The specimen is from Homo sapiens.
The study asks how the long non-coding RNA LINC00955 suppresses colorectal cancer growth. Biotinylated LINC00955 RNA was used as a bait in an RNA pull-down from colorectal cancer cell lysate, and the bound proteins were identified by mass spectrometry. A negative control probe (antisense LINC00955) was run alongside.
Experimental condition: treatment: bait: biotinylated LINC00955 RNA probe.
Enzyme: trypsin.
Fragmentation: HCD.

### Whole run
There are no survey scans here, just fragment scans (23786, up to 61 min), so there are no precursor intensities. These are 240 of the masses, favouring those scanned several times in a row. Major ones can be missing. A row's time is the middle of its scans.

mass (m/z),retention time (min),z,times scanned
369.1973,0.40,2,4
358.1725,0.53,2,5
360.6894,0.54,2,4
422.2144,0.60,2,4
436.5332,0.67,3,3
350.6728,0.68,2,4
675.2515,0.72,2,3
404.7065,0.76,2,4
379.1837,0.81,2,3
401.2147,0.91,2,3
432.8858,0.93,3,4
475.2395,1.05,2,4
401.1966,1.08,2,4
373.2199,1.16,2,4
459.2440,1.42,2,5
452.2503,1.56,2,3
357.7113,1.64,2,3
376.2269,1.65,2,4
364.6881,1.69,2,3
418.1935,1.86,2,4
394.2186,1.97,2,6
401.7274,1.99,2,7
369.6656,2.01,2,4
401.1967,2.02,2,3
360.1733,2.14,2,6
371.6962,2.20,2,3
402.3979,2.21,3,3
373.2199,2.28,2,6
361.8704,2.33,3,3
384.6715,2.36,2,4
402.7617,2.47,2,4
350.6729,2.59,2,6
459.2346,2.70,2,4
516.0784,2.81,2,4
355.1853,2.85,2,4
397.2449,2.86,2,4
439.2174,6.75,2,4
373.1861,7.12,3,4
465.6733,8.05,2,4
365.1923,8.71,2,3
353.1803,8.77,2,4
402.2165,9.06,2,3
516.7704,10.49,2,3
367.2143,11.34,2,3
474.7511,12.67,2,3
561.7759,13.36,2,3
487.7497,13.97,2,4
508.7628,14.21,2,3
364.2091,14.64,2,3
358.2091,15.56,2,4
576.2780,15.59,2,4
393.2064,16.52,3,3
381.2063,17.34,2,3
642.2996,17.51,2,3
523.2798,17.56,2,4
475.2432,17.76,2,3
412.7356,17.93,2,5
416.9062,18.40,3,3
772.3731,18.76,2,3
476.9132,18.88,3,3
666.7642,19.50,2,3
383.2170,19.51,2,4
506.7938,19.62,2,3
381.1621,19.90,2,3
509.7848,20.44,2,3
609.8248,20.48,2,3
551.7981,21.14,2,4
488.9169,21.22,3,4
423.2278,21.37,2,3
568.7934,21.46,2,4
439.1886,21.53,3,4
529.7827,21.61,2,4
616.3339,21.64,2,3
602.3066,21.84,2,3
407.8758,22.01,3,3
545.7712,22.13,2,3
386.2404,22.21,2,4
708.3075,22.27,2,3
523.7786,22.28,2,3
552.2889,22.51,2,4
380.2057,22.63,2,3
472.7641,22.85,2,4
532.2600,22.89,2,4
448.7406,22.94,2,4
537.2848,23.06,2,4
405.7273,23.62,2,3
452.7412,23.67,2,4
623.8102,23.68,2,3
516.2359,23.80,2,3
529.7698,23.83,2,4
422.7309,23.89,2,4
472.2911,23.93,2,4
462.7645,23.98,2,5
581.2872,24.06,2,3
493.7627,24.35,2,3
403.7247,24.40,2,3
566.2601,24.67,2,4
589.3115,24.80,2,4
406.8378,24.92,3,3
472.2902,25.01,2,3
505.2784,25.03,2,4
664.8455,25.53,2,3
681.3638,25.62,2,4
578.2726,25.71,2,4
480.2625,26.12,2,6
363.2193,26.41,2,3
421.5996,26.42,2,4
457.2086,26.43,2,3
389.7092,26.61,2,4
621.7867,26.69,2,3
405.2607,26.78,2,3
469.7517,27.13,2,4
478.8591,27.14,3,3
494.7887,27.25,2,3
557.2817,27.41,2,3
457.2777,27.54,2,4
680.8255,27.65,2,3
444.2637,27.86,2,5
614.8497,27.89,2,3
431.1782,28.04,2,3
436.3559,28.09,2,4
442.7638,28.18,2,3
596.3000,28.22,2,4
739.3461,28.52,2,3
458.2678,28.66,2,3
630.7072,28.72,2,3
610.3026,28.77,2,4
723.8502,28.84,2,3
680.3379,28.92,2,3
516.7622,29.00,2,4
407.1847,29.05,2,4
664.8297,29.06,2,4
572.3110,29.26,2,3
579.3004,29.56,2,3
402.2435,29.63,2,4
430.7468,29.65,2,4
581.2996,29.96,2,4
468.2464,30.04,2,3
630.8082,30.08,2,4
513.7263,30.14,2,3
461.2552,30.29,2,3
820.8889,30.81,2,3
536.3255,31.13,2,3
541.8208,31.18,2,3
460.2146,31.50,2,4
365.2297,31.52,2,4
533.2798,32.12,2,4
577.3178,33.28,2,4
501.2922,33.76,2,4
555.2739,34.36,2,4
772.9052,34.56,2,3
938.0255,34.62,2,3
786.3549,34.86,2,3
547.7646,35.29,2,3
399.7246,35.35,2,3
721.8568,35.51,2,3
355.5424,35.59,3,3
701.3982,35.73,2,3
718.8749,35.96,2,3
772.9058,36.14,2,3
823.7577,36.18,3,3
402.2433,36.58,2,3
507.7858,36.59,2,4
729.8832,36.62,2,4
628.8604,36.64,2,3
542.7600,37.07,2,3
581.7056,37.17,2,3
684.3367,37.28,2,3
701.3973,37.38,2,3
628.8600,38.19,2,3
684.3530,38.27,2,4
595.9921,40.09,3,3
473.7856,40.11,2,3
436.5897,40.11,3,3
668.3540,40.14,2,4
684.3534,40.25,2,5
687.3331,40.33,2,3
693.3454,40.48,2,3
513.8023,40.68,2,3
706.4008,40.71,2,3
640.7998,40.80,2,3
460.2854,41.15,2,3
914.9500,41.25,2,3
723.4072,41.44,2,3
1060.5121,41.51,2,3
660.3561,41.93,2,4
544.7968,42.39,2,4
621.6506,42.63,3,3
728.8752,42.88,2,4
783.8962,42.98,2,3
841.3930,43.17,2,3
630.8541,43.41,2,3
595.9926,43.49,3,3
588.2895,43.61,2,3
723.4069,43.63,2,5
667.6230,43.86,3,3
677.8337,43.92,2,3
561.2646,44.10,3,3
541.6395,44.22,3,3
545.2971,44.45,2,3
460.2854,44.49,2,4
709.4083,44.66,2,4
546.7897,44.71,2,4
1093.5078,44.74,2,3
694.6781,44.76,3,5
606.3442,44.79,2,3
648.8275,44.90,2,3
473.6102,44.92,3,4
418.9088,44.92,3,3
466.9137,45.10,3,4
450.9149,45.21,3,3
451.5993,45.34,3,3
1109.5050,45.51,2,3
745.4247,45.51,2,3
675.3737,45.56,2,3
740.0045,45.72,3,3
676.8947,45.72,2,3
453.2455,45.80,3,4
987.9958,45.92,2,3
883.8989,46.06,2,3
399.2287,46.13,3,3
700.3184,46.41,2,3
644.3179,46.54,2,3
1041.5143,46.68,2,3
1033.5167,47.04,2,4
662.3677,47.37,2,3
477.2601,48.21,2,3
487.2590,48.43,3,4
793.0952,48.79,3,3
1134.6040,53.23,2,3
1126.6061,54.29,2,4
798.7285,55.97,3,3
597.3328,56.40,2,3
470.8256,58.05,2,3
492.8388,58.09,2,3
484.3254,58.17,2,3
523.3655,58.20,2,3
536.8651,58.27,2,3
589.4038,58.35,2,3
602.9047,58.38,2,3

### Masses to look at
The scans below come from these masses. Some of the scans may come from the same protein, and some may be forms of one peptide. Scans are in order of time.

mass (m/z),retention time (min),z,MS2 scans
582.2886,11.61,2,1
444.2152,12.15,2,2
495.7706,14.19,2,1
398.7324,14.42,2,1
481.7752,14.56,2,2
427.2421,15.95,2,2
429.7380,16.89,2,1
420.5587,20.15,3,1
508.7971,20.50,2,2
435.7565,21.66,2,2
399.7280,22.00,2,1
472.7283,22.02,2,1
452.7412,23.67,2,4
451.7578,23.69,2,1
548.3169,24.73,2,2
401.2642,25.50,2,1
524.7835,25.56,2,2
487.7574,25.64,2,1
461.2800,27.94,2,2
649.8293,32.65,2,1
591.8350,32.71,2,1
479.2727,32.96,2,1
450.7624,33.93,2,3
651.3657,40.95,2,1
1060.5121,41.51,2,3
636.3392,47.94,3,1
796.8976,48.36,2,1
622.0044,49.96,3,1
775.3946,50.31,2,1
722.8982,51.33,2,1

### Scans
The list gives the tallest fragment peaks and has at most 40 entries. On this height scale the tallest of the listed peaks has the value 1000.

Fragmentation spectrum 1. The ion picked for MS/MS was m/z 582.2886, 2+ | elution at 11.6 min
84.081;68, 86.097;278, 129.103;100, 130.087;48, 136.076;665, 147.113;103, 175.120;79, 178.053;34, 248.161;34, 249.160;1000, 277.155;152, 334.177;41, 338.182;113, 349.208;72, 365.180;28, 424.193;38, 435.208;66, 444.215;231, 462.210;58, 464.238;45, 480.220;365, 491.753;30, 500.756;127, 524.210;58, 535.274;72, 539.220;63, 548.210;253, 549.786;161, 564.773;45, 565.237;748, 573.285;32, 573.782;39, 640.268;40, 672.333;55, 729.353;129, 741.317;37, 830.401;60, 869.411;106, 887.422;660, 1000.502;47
Suggested sequence: YIGTGHADTTK
Confidence: 99%
Source protein: Splicing factor 3B subunit 5 (SF3B5, Q9BWJ5)
Peak labels: {"a2": 249.160, "Y immonium": 136.076, "y9": 887.422, "L/I immonium": 86.097, "y9(2+)": 444.215, "b2": 277.155, "y7": 729.353, "y10(2+)": 500.756, "y9-H2O": 869.411, "y1": 147.113, "y1-H2O": 129.103, "y5": 535.274, "y3": 349.208, "K-NH3 immonium": 84.081, "y9-H2O(2+)": 435.208, "y8": 830.401, "y6": 672.333, "y1-NH3": 130.087, "y10": 1000.502, "y4": 464.238, "b3": 334.177, "precursor-H2O(2+) M+1": 573.782, "y2": 248.161, "precursor-H2O(2+)": 573.285, "y10-H2O(2+)": 491.753, "y7(2+)": 365.180}

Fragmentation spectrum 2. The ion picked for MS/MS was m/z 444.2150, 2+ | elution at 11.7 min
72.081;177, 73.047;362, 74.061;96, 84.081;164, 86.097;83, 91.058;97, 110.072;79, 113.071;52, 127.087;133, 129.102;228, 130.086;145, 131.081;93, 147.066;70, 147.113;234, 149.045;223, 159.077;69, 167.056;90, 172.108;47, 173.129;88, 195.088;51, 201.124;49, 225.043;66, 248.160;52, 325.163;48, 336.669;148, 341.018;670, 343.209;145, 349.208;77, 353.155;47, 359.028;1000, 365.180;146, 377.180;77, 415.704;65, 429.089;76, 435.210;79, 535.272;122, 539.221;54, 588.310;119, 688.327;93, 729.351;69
Relative to scan 1, the neutral mass is about 276.15 Da lighter. Shared peaks include that scan's y1, y2, y3, y5, y7 and y7(2+).
Suggested sequence: GTGHADTTK
Confidence: 99%
Source protein: Splicing factor 3B subunit 5 (SF3B5, Q9BWJ5)
Peak labels: {"y1": 147.113, "y1-H2O": 129.102, "K-NH3 immonium": 84.081, "y6(2+)": 336.669, "y7(2+)": 365.180, "y1-NH3": 130.086, "y5": 535.272, "T immonium": 74.061, "a2": 131.081, "precursor-H2O(2+)": 435.210, "H immonium": 110.072, "y3": 349.208, "y7": 729.351, "b2": 159.077, "y8(2+)": 415.704, "b6": 539.221, "y2": 248.160, "a4": 325.163, "b4": 353.155}

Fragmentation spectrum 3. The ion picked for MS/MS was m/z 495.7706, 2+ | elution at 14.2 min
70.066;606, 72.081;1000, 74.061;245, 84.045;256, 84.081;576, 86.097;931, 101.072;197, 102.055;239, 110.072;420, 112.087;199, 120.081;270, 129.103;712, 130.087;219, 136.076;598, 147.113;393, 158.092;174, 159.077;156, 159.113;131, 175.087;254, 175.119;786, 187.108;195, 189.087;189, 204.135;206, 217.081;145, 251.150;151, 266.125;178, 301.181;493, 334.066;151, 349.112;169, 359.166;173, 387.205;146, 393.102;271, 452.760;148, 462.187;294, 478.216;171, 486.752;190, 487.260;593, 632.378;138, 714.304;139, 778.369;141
Suggested sequence: RSDSAISVR
Confidence: 90%
Source protein: E3 ubiquitin-protein ligase TRAF7 (TRAF7, Q6Q0C0)
Peak labels: {"V immonium": 72.081, "L/I immonium": 86.097, "y1": 175.119, "precursor-NH3(2+)": 487.260, "R-NH3 immonium": 112.087, "y1-NH3": 158.092, "b3": 359.166, "y6": 632.378}

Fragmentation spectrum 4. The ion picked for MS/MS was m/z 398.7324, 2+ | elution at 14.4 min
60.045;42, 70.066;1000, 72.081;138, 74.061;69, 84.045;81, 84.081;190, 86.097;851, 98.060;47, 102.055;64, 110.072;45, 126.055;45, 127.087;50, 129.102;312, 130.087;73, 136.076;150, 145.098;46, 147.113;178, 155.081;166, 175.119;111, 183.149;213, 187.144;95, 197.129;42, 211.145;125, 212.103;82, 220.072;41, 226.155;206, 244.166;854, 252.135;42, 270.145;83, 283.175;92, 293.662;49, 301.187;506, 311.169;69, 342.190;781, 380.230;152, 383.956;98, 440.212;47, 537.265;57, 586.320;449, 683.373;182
Suggested sequence: IPPNVEK
Confidence: 85%
Source protein: Acetyl-CoA carboxylase 1 (ACACA, Q13085)
Peak labels: {"P immonium": 70.066, "L/I immonium": 86.097, "y6(2+)": 342.190, "y5": 586.320, "y1-H2O": 129.102, "a2": 183.149, "K-NH3 immonium": 84.081, "y6": 683.373, "y1": 147.113, "V immonium": 72.081, "b2": 211.145, "internal-PN": 212.103, "E-H2O immonium": 84.045, "y1-NH3": 130.087, "internal-PNV": 311.169, "E immonium": 102.055, "internal-PPNVE": 537.265, "y5(2+)": 293.662, "internal-PNVE": 440.212}

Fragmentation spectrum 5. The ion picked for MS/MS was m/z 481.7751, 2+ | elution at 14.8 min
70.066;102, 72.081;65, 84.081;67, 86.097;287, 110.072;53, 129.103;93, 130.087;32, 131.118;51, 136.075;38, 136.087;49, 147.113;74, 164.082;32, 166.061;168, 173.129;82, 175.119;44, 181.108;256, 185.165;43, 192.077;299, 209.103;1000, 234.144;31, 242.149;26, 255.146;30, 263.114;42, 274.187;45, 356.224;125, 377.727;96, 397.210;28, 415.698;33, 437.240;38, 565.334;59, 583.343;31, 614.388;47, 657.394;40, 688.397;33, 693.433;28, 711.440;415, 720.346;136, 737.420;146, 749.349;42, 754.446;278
Suggested sequence: AHPPELK[Carbamyl]K
Confidence: 35%
Source protein: Putative small nuclear ribonucleoprotein G-like protein 15 (SNRPGP15, A8MWD9) (or a close relative), if the peptide is right
Peak labels: {"b2": 209.103, "L/I immonium": 86.097, "y6": 754.446, "a2": 181.108, "y6-NH3": 737.420, "P immonium": 70.066, "y6(2+)": 377.727, "y1-H2O": 129.103, "y1": 147.113, "K-NH3 immonium": 84.081, "H immonium": 110.072, "y5": 657.394, "internal-PPEL": 437.240, "y1-NH3": 130.087}

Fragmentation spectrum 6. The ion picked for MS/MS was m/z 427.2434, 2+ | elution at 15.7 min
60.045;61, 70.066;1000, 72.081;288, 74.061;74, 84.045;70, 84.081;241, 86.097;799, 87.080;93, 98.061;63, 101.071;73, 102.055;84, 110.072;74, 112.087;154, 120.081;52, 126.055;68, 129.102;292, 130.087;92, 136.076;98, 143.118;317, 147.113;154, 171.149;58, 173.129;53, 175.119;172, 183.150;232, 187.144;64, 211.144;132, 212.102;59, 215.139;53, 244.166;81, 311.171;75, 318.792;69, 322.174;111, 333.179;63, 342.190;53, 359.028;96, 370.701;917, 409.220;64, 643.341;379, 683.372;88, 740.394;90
Against scan 4, this peptide measures about 57.02 Da heavier. Recurring here: scan 4's b2 and y1. Moved by the same mass, divided by the ion's charge: that scan's y5 to 643.341, y5(2+) to 322.174, y6 to 740.394, y6(2+) to 370.701.
Suggested sequence: IPPNVE[Carbamidomethyl]K
Confidence: 90%
Source protein: Acetyl-CoA carboxylase 1 (ACACA, Q13085)
Peak labels: {"P immonium": 70.066, "y6(2+)": 370.701, "L/I immonium": 86.097, "y5": 643.341, "y1-H2O": 129.102, "V immonium": 72.081, "K-NH3 immonium": 84.081, "a2": 183.150, "y1": 147.113, "b2": 211.144, "y5(2+)": 322.174, "y1-NH3": 130.087, "y6": 740.394, "internal-PNV": 311.171, "y2": 333.179, "internal-PN": 212.102}

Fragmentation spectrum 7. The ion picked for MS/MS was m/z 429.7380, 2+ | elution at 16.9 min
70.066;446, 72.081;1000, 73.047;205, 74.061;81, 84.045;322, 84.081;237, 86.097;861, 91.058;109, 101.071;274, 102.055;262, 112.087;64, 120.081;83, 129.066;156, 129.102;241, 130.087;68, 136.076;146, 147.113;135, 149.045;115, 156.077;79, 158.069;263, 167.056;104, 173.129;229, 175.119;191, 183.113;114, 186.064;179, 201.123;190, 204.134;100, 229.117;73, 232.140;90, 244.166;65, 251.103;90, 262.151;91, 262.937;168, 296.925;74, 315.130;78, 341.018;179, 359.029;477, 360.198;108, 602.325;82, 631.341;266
Suggested sequence: GAVGEQLGK
Confidence: 99%
Source protein: Tripartite motif-containing protein 72 (TRIM72, Q6ZMU5)
Peak labels: {"V immonium": 72.081, "L/I immonium": 86.097, "E-H2O immonium": 84.045, "a2": 101.071, "y6": 631.341, "E immonium": 102.055, "y1-H2O": 129.102, "K-NH3 immonium": 84.081, "b2": 129.066, "y1": 147.113, "y2": 204.134, "internal-GEQ": 315.130, "y1-NH3": 130.087}

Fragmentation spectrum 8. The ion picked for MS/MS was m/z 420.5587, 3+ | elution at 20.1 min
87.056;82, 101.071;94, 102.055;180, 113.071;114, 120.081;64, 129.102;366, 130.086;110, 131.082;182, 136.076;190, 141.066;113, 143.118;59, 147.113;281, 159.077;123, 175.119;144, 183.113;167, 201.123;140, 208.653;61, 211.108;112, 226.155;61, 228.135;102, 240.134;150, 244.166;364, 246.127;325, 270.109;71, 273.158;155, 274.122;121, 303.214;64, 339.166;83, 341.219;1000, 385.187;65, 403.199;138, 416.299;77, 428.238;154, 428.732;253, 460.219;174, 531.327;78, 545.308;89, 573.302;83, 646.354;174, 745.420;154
Suggested sequence: GTEVQVDDIKR
Confidence: 99%
Source protein: RuvB-like 2 (RUVBL2, Q9Y230)
Peak labels: {"y7-NH3(2+)": 428.732, "a2": 131.082, "E immonium": 102.055, "y5": 646.354, "y6": 745.420, "y7-H2O(2+)": 428.238, "y1": 175.119, "b2": 159.077, "b2-H2O": 141.066, "Q immonium": 101.071, "y4": 531.327, "y3": 416.299, "b3-H2O": 270.109, "y2": 303.214, "y3(2+)": 208.653}

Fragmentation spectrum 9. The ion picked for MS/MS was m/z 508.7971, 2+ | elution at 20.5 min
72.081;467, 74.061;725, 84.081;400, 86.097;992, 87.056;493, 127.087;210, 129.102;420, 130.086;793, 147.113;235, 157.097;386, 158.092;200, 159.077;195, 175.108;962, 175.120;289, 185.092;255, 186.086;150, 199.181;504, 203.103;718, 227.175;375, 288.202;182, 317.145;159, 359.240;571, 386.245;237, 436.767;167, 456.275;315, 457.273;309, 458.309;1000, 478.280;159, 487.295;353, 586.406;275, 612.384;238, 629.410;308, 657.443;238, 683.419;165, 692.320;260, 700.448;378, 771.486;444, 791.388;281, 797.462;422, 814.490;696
Suggested sequence: TTNAK[Carbamyl]VALR
Confidence: 90%
Source protein: Acetyl-CoA carboxylase 1 (ACACA, Q13085)
Peak labels: {"y4": 458.309, "L/I immonium": 86.097, "a2": 175.108, "a1": 74.061, "b2": 203.103, "y7": 814.490, "y3": 359.240, "N immonium": 87.056, "V immonium": 72.081, "y7-NH3": 797.462, "y6": 700.448, "y5": 629.410, "y1": 175.120, "b2-H2O": 185.092, "y5-NH3": 612.384, "y1-NH3": 158.092, "y2": 288.202, "y6-NH3": 683.419, "b3": 317.145, "internal-NA": 186.086}

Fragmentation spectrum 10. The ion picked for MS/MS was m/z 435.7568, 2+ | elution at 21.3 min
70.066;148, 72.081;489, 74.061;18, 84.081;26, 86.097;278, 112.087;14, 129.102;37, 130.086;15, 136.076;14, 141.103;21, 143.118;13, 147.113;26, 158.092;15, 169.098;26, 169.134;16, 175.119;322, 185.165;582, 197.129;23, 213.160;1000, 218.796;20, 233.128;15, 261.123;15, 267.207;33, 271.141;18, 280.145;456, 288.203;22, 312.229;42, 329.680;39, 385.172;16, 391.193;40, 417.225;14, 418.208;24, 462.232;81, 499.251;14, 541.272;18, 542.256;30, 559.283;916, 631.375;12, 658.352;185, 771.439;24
Suggested sequence: VLVPATDR
Confidence: 99%
Source protein: Eukaryotic translation initiation factor 3 subunit E (EIF3E, P60228)
Peak labels: {"b2": 213.160, "y5": 559.283, "a2": 185.165, "V immonium": 72.081, "y5(2+)": 280.145, "y1": 175.119, "L/I immonium": 86.097, "y6": 658.352, "P immonium": 70.066, "y4": 462.232, "b3": 312.229, "y3": 391.193, "y6(2+)": 329.680, "y5-NH3": 542.256, "internal-PA": 169.098, "y7": 771.439, "internal-VP": 197.129, "internal-PA-CO": 141.103, "T immonium": 74.061, "y5-H2O": 541.272, "y5-H2O(2+)": 271.141, "internal-VP-CO": 169.134, "internal-PATD": 385.172, "y1-NH3": 158.092, "R-NH3 immonium": 112.087}

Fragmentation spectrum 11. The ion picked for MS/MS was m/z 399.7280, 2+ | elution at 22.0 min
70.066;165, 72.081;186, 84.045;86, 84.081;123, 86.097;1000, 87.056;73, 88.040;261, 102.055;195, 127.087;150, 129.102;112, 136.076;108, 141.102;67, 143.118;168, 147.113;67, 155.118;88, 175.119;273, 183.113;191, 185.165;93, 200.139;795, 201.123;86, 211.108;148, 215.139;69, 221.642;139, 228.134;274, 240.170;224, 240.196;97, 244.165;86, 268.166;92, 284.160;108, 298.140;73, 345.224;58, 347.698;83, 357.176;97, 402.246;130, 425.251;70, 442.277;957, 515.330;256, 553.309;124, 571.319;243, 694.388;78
Suggested sequence: NLEPGLR
Confidence: 95%
Source protein: 28S rRNA (uridine-N(3))-methyltransferase (SPOUT1, Q5T280)
Peak labels: {"L/I immonium": 86.097, "y4": 442.277, "a2": 200.139, "b2": 228.134, "y1": 175.119, "y5": 571.319, "E immonium": 102.055, "P immonium": 70.066, "b2-NH3": 211.108, "y4(2+)": 221.642, "y5-H2O": 553.309, "b3": 357.176, "internal-PGL": 268.166, "E-H2O immonium": 84.045, "a1": 87.056, "y4-NH3": 425.251, "y3": 345.224}

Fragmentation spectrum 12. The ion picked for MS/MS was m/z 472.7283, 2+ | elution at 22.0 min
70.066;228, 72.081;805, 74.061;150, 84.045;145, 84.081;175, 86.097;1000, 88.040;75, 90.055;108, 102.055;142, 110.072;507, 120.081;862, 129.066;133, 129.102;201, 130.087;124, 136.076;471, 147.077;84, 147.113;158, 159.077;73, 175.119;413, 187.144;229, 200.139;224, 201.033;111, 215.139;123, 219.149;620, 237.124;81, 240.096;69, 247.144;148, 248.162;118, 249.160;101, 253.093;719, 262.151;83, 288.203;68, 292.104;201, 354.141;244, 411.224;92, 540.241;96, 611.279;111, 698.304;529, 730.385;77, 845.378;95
Suggested sequence: VFSASYDR
Confidence: 99%
Source protein: E3 ubiquitin-protein ligase TRAF7 (TRAF7, Q6Q0C0)
Peak labels: {"F immonium": 120.081, "V immonium": 72.081, "a2": 219.149, "y6": 698.304, "Y immonium": 136.076, "y1": 175.119, "b2": 247.144, "y5": 611.279, "y4": 540.241, "y7": 845.378, "D immonium": 88.040, "internal-SA": 159.077}

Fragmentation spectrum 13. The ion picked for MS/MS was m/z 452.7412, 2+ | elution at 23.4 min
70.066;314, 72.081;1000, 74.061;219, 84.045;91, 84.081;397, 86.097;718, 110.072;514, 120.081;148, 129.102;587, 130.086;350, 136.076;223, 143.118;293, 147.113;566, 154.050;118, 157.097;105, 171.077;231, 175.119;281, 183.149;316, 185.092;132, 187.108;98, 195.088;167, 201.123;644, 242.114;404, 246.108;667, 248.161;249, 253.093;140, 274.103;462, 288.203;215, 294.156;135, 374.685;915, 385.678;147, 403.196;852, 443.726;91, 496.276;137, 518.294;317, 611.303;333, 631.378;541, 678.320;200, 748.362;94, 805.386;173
Suggested sequence: unknown

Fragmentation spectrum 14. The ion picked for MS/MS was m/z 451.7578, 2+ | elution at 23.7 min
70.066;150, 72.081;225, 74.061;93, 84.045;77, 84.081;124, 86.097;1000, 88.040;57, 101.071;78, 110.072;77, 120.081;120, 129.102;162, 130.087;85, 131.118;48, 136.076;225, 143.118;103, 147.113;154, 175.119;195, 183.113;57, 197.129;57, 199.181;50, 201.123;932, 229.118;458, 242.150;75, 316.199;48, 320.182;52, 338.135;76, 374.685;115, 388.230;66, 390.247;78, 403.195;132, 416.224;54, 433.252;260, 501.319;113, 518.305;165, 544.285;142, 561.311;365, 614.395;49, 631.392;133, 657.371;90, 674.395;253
Suggested sequence: DLLQSK[Carbamyl]R
Confidence: 90%
Source protein: Acetyl-CoA carboxylase 1 (ACACA, Q13085)
Peak labels: {"L/I immonium": 86.097, "a2": 201.123, "b2": 229.118, "y4": 561.311, "y3": 433.252, "y5": 674.395, "y1": 175.119, "y4-NH3": 544.285, "y5-NH3": 657.371, "Q immonium": 101.071, "Q-NH3 immonium": 84.045, "internal-LQ": 242.150, "a1": 88.040, "y3-NH3": 416.224}

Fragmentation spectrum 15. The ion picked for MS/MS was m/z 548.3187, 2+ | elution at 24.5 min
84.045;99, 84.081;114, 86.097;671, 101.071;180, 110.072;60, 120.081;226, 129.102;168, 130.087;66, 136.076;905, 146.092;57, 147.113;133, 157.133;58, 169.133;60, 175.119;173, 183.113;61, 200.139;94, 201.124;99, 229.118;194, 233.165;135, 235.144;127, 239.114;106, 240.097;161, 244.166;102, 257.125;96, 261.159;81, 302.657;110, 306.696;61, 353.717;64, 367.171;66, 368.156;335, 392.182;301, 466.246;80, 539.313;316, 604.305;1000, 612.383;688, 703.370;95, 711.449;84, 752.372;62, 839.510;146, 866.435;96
Suggested sequence: QQQVPVAGIR
Confidence: 90%
Source protein: Mediator of RNA polymerase II transcription subunit 20 (MED20, Q9H944)
Peak labels: {"y6": 612.383, "L/I immonium": 86.097, "b3-NH3": 368.156, "precursor-H2O(2+)": 539.313, "a1": 101.071, "y1": 175.119, "b2-NH3": 240.097, "y8": 839.510, "b2-H2O": 239.114, "Q-NH3 immonium": 84.045, "b2": 257.125, "y7": 711.449, "b4-H2O": 466.246, "b3-H2O": 367.171, "y6(2+)": 306.696}
Likely co-fragmented peptide: LDYVPSSASR/2 at m/z 547.78, with b2 229.118, b3 392.182, y6 604.305, y7 703.370, y8 866.435

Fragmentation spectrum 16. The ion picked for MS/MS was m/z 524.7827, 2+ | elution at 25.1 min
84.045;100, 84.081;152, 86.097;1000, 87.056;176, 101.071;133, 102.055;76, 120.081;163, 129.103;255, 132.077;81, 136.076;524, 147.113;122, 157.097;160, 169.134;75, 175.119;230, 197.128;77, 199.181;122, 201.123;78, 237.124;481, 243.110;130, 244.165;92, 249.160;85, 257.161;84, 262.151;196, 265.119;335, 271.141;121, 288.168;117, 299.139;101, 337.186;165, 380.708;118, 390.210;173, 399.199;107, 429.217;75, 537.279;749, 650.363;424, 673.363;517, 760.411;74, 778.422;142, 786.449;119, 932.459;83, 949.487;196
Suggested sequence: VGNQIFQSR
Confidence: 99%
Source protein: Isoform 2 of Extended synaptotagmin-2 (ESYT2, A0FGR8-2) (or a close relative)
Peak labels: {"L/I immonium": 86.097, "y4": 537.279, "y5": 650.363, "a2": 129.103, "y1": 175.119, "y8": 949.487, "y2": 262.151, "N immonium": 87.056, "y3": 390.210, "F immonium": 120.081, "b2": 157.097, "y6": 778.422, "Q immonium": 101.071, "internal-NQ": 243.110, "b3": 271.141, "y6-H2O(2+)": 380.708, "b4": 399.199, "Q-NH3 immonium": 84.045, "y8-NH3": 932.459, "y6-H2O": 760.411}

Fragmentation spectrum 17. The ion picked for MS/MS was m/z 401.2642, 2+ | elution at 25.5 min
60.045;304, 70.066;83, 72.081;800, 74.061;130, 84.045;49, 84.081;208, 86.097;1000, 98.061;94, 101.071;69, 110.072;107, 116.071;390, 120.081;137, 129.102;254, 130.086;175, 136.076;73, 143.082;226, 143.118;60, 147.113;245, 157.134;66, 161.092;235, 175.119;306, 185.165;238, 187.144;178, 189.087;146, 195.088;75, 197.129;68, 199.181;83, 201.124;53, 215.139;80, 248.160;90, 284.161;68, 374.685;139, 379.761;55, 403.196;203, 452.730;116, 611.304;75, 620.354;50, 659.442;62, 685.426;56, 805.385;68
Suggested sequence: unassigned

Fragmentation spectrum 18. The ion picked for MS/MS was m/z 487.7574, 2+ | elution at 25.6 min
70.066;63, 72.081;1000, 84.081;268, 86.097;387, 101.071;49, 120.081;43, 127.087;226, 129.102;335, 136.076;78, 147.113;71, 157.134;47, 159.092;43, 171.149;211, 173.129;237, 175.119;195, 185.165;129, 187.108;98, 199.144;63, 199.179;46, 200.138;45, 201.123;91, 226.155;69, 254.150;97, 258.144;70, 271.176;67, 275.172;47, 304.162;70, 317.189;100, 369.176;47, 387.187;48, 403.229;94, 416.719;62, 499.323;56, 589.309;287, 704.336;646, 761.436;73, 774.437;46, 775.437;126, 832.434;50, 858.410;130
Suggested sequence: [Carbamyl]-VKDWVER
Confidence: 70%
Other possibilities: VK[Carbamyl]DWVER, probability 10%
The doubt is over which residue is modified.
Source protein: Acetyl-CoA carboxylase 1 (ACACA, Q13085)
Peak labels (first sequence): {"V immonium": 72.081, "y5": 704.336, "y4": 589.309, "K-NH3 immonium": 84.081, "y1": 175.119, "b2-NH3": 254.150, "y3": 403.229, "y2": 304.162, "b2": 271.176, "y6(2+)": 416.719, "y6": 832.434, "b3-NH3": 369.176, "W immonium": 159.092}

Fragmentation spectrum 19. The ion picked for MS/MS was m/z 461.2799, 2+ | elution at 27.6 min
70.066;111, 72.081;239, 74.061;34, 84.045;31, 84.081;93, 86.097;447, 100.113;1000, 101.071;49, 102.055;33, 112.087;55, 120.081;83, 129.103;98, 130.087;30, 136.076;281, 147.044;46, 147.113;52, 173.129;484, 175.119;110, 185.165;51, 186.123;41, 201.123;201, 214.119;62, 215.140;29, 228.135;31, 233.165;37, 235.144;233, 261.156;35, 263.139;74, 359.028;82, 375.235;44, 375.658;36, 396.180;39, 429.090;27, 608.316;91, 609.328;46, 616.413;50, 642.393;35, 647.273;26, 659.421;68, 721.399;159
Suggested sequence: no peptide assigned

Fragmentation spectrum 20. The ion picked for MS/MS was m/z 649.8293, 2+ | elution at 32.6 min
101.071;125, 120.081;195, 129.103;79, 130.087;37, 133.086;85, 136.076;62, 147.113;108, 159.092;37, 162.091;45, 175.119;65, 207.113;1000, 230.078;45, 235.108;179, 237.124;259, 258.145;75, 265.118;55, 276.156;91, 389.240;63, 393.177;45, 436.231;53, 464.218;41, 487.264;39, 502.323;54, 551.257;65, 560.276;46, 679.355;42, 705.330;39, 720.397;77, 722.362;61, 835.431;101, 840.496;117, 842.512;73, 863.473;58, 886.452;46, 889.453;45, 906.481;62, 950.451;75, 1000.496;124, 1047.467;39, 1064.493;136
Suggested sequence: TYQAIK[Carbamyl]DFNR
Confidence: 90%
Source protein: Acetyl-CoA carboxylase 1 (ACACA, Q13085)
Peak labels: {"a2": 237.124, "F immonium": 120.081, "Q immonium": 101.071, "y1": 175.119, "y4": 551.257, "Y immonium": 136.076, "y7": 906.481, "y5": 722.362, "b2": 265.118, "y3": 436.231, "b5-NH3": 560.276, "b3": 393.177, "y7-NH3": 889.453, "b4": 464.218, "y5-NH3": 705.330}

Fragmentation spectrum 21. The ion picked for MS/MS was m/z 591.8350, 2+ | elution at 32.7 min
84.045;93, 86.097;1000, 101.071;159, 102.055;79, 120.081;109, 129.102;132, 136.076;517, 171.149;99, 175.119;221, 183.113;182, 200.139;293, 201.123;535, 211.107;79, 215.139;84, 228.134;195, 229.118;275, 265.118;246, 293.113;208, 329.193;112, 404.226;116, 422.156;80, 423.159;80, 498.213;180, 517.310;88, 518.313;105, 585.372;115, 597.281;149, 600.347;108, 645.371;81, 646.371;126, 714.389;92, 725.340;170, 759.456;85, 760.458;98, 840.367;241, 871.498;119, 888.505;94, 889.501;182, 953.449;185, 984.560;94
Suggested sequence: TLPKAQSQGPR
Confidence: 40%
Other possibilities: QVILGNTAGGPR, probability 15%
Another sequence also explains some of the peaks.
Peak labels (first sequence): {"L/I immonium": 86.097, "y1": 175.119, "Q immonium": 101.071, "y3": 329.193, "Q-NH3 immonium": 84.045, "b2": 215.139}
Likely co-fragmented peptide: EVLDQVC[Carbamidomethyl]YR/2 at m/z 591.29, with b2 229.118, y3 498.213, y4 597.281, y5 725.340, y6 840.367, y7 953.449

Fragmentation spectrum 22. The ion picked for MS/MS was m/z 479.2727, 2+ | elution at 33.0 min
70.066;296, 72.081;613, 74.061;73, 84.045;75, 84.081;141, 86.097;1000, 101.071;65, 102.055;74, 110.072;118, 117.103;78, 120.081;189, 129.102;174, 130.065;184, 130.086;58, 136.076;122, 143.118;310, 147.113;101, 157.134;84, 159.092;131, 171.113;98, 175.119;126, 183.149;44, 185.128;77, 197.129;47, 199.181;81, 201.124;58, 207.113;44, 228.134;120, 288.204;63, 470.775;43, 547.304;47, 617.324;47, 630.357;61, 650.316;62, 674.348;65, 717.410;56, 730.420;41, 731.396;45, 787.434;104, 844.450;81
Suggested sequence: [Carbamidomethyl]-IGLAEEIR
Confidence: 35%
Other possibilities: IGLAE[Carbamidomethyl]EIR, probability 20%; IGLAEE[Carbamidomethyl]IR, probability 20%
The doubt is over which residue is modified.
Source protein: Acetyl-CoA carboxylase 1 (ACACA, Q13085), if the peptide is right
Peak labels (first sequence): {"L/I immonium": 86.097, "a1": 143.118, "y1": 175.119, "b2": 228.134, "y7": 787.434, "b1": 171.113, "E-H2O immonium": 84.045, "E immonium": 102.055, "y2": 288.204, "y5": 617.324}

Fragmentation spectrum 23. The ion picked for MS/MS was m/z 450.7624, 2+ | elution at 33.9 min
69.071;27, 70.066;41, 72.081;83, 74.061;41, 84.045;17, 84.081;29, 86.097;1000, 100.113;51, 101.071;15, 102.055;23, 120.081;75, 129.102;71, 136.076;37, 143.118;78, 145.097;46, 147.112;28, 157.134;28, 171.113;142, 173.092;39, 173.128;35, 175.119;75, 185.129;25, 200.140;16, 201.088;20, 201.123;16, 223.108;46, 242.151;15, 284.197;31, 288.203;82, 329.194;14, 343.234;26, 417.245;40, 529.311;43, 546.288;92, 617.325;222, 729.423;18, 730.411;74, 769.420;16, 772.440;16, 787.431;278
Suggested sequence: IGLAEEIR
Confidence: 99%
Source protein: Acetyl-CoA carboxylase 1 (ACACA, Q13085)
Peak labels: {"L/I immonium": 86.097, "y7": 787.431, "y5": 617.325, "b2": 171.113, "y4": 546.288, "y2": 288.203, "a2": 143.118, "y1": 175.119, "y6": 730.411, "y3": 417.245, "internal-AE-CO": 173.092, "b3": 284.197, "internal-LA-CO": 157.134, "internal-LA": 185.129, "E immonium": 102.055, "internal-AE": 201.088, "E-H2O immonium": 84.045, "y7-H2O": 769.420, "internal-GLA": 242.151}

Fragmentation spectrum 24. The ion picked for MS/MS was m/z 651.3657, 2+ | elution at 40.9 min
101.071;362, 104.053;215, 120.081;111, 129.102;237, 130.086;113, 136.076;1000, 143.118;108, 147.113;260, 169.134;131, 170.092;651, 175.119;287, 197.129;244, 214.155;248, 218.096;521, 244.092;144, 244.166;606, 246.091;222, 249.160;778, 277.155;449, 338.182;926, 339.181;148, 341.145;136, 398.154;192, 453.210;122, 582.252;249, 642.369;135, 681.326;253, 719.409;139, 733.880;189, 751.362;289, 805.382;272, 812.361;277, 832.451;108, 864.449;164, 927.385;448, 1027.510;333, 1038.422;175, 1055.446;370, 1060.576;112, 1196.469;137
Suggested sequence: QLNQVNFTLPK
Confidence: 90%
Source protein: Rab11 family-interacting protein 1 (RAB11FIP1, Q6WKZ4)
Peak labels: {"b3-H2O": 338.182, "y2": 244.166, "a1": 101.071, "y1": 147.113, "a2": 214.155, "y1-H2O": 129.102, "y6": 719.409, "precursor-H2O(2+)": 642.369, "y1-NH3": 130.086, "y9": 1060.576, "F immonium": 120.081}
Likely co-fragmented peptide: NMQDMVEDYR/2 at m/z 650.77, with y1 175.119, b2 246.091, y3 453.210, y4 582.252, y6 812.361, y7 927.385, y8 1055.446

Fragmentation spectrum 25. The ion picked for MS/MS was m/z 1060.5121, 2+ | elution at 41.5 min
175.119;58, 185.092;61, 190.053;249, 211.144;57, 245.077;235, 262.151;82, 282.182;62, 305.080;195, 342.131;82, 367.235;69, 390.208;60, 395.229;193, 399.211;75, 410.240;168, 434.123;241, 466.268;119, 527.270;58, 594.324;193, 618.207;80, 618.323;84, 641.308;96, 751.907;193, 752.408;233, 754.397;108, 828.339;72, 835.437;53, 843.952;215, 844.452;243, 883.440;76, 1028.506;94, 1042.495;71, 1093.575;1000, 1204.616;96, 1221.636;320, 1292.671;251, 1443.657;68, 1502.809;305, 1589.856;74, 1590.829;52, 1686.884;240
Suggested sequence: [Acetyl]-M[Oxidation]DEPSPLAQPLELNQHSR
Confidence: 99%
Source protein: Acetyl-CoA carboxylase 1 (ACACA, Q13085)
Peak labels: {"y9": 1093.575, "y10": 1221.636, "y13": 1502.809, "y11": 1292.671, "b1": 190.053, "y15(2+) M+1": 844.452, "b3": 434.123, "y15": 1686.884, "internal-DE": 245.077, "y13(2+) M+1": 752.408, "y15(2+)": 843.952, "b2": 305.080, "internal-PSPL": 395.229, "internal-PSPLAQ": 594.324, "y13(2+)": 751.907, "internal-PLAQ": 410.240, "internal-PSPLA": 466.268, "y6": 754.397, "y10-NH3": 1204.616, "y5": 641.308, "precursor-CH4SO(2+)": 1028.506, "y2": 262.151, "internal-DEP": 342.131, "b5": 618.207, "y7": 883.440, "y3": 399.211, "y14": 1589.856, "b7": 828.339, "internal-PLA": 282.182, "internal-PS": 185.092, "y1": 175.119, "y4": 527.270, "internal-PL": 211.144, "y15-NH3(2+)": 835.437}

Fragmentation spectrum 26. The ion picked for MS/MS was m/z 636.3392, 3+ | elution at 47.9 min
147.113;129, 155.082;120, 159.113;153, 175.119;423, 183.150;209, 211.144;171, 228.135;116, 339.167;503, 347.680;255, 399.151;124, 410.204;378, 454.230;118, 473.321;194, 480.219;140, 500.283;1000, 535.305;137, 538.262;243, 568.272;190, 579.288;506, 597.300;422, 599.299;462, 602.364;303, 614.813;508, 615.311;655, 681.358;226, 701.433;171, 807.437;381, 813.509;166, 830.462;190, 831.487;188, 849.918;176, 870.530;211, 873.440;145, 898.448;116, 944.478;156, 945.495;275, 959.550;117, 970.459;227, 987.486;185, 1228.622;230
Suggested sequence: SVHSSVPLLNSK[Carbamyl]DPIDR
Confidence: 90%
Source protein: Acetyl-CoA carboxylase 1 (ACACA, Q13085)
Peak labels: {"y4": 500.283, "y5": 615.311, "b6-H2O": 579.288, "y1": 175.119, "b6": 597.300, "b8": 807.437, "b7(2+)": 347.680, "y8-NH3": 970.459, "internal-PL-CO": 183.150, "y8": 987.486, "internal-PL": 211.144, "a2": 159.113, "y7": 873.440, "b5-H2O": 480.219, "internal-LN": 228.135}

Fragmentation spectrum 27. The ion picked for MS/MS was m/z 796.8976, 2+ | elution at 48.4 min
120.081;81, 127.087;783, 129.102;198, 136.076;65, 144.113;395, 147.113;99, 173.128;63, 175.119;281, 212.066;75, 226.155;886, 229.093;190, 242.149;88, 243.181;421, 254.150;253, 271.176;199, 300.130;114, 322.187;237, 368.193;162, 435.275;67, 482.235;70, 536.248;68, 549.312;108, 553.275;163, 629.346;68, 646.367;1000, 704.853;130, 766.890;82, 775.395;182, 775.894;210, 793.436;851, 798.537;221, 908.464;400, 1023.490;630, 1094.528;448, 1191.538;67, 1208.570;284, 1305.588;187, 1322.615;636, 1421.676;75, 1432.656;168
Suggested sequence: K[Carbamyl]VNNADDFPNLFR
Confidence: 65%
Other possibilities: [Carbamyl]-KVNNADDFPNLFR, probability 20%
The doubt is over which residue is modified.
Source protein: Acetyl-CoA carboxylase 1 (ACACA, Q13085)
Peak labels (first sequence): {"y5": 646.367, "y6": 793.436, "y11": 1322.615, "y8": 1023.490, "y9": 1094.528, "a2": 243.181, "y7": 908.464, "a1": 144.113, "y10": 1208.570, "y1": 175.119, "b2-NH3": 254.150, "y2": 322.187, "b2": 271.176, "internal-NN": 229.093, "y11-NH3": 1305.588, "b5-NH3": 553.275, "b3-NH3": 368.193, "internal-NNA": 300.130, "y4": 549.312, "F immonium": 120.081, "y12": 1421.676, "b4-NH3": 482.235, "y5-NH3": 629.346, "y3": 435.275, "y10-NH3": 1191.538}

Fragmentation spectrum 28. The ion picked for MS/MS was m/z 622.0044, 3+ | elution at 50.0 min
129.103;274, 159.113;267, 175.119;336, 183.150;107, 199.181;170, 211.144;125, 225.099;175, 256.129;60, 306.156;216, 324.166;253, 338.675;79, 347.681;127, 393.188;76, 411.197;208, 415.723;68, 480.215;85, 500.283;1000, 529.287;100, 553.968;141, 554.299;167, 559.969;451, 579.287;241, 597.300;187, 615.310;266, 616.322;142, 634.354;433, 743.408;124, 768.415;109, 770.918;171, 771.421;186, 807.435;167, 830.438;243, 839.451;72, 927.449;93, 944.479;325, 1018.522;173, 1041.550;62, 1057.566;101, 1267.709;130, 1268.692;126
Against scan 26, the neutral mass is about 43.00 Da lighter. The peaks in common include that scan's b6, b7(2+), b8, y1, y4 and y5. Shifted by that mass: that scan's y7 to 830.438, y8 to 944.479.
Suggested sequence: SVHSSVPLLNSKDPIDR
Confidence: 99%
Source protein: Acetyl-CoA carboxylase 1 (ACACA, Q13085)
Peak labels: {"y4": 500.283, "y15(3+)": 559.969, "y11(2+)": 634.354, "y1": 175.119, "y8": 944.479, "a2": 159.113, "y5": 615.310, "b3": 324.166, "y7": 830.438, "b6-H2O": 579.287, "b3-H2O": 306.156, "b4": 411.197, "b6": 597.300, "y14(2+) M+1": 771.421, "internal-HS": 225.099, "y14(2+)": 770.918, "b8": 807.435, "precursor-NH3(3+)": 616.322, "y11": 1267.709, "b7(2+)": 347.681, "internal-PL": 211.144, "y6": 743.408, "internal-PL-CO": 183.150, "y9": 1057.566, "y9(2+)": 529.287, "y8-NH3": 927.449, "b5-H2O": 480.215, "b7-H2O(2+)": 338.675, "b4-H2O": 393.188, "y15(2+)": 839.451, "y7(2+)": 415.723}

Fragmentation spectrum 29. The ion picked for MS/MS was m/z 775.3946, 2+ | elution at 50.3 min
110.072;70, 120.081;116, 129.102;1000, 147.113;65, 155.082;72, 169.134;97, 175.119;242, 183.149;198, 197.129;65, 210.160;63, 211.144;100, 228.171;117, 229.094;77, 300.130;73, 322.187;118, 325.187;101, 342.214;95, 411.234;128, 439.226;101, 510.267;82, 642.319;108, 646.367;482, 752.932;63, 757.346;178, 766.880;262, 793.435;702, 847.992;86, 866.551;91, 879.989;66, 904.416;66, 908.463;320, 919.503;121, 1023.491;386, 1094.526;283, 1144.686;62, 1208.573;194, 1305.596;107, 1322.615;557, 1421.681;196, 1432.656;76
Suggested sequence: KVNNADDFPNLFR
Confidence: 99%
Source protein: Acetyl-CoA carboxylase 1 (ACACA, Q13085)
Peak labels: {"y6": 793.435, "y11": 1322.615, "y5": 646.367, "y8": 1023.491, "y7": 908.463, "y9": 1094.526, "precursor-NH3(2+)": 766.880, "y1": 175.119, "y12": 1421.681, "y10": 1208.573, "b7": 757.346, "y2": 322.187, "b2": 228.171, "F immonium": 120.081, "b6": 642.319, "y11-NH3": 1305.596, "b4-NH3": 439.226, "b3-NH3": 325.187, "b2-NH3": 211.144, "b3": 342.214, "b5-NH3": 510.267, "internal-NN": 229.094, "internal-NNA": 300.130, "b8": 904.416, "b2-H2O": 210.160}

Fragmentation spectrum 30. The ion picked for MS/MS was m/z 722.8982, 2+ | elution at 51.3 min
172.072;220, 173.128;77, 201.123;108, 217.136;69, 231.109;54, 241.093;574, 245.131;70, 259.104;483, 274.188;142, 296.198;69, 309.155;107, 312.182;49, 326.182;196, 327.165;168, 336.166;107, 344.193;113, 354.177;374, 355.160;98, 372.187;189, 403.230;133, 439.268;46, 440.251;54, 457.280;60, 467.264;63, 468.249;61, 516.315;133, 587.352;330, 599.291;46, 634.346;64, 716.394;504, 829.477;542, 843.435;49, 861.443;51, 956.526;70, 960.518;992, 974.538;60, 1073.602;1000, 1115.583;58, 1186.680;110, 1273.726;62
Suggested sequence: GNSIIMLEALERV
Confidence: 99%
Source protein: Putative small nuclear ribonucleoprotein G-like protein 15 (SNRPGP15, A8MWD9) (or a close relative)
Peak labels: {"y9": 1073.602, "y8": 960.518, "b3-H2O": 241.093, "y7": 829.477, "y6": 716.394, "b3": 259.104, "b4-H2O": 354.177, "y5": 587.352, "b2": 172.072, "b4": 372.187, "y2": 274.188, "y4": 516.315, "y3": 403.230, "a4": 344.193, "y10": 1186.680, "internal-SI": 201.123, "b4-NH3": 355.160, "internal-SI-CO": 173.128, "internal-IM": 245.131, "internal-IM-CO": 217.136, "b5-H2O": 467.264, "y11": 1273.726, "b5-NH3": 468.249, "a3": 231.109, "b6-NH3": 599.291}

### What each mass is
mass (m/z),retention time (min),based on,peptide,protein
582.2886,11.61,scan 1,YIGTGHADTTK,SF3B5
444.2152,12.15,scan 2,GTGHADTTK,SF3B5
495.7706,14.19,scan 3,RSDSAISVR,TRAF7
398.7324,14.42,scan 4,IPPNVEK,ACACA
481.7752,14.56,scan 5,AHPPELK[Carbamyl]K (only a guess),"SNRPGP15 (or a close relative), if the peptide is right"
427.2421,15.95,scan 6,IPPNVE[Carbamidomethyl]K,ACACA
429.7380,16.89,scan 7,GAVGEQLGK,TRIM72
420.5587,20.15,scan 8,GTEVQVDDIKR,RUVBL2
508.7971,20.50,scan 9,TTNAK[Carbamyl]VALR,ACACA
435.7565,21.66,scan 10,VLVPATDR,EIF3E
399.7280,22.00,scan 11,NLEPGLR,SPOUT1
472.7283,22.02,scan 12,VFSASYDR,TRAF7
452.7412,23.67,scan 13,unknown,-
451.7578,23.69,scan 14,DLLQSK[Carbamyl]R,ACACA
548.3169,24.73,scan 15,QQQVPVAGIR,MED20
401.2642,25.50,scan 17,unknown,-
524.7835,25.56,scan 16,VGNQIFQSR,ESYT2 (or a close relative)
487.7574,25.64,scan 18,[Carbamyl]-VKDWVER (site uncertain),ACACA
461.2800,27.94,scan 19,unknown,-
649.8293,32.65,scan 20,TYQAIK[Carbamyl]DFNR,ACACA
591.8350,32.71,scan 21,TLPKAQSQGPR (only a guess),-
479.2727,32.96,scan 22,[Carbamidomethyl]-IGLAEEIR (only a guess),"ACACA, if the peptide is right"
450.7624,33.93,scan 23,IGLAEEIR,ACACA
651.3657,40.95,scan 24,QLNQVNFTLPK,RAB11FIP1
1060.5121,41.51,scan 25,[Acetyl]-M[Oxidation]DEPSPLAQPLELNQHSR,ACACA
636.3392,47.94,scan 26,SVHSSVPLLNSK[Carbamyl]DPIDR,ACACA
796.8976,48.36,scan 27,K[Carbamyl]VNNADDFPNLFR (site uncertain),ACACA
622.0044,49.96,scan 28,SVHSSVPLLNSKDPIDR,ACACA
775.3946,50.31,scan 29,KVNNADDFPNLFR,ACACA
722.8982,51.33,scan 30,GNSIIMLEALERV,SNRPGP15 (or a close relative)

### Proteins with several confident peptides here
- Scans 1 and 2: 2 peptides of Splicing factor 3B subunit 5 (SF3B5, Q9BWJ5). These scans cover residues 18-28 of its 86 residues.
- Scans 3 and 12: 2 peptides of E3 ubiquitin-protein ligase TRAF7 (TRAF7, Q6Q0C0). These scans cover residues 85-93 and 616-623 of its 670 residues.
- Scans 4, 6, 9, 14, 18, 20, 23, 25, 26, 27, 28 and 29: 9 peptides of Acetyl-CoA carboxylase 1 (ACACA, Q13085). These scans cover residues 1-18, 323-335, 878-884, 910-916, 1072-1080, 1581-1587, 1724-1731, 1905-1921 and 2026-2035 of its 2346 residues. Scan 22 may belong here too.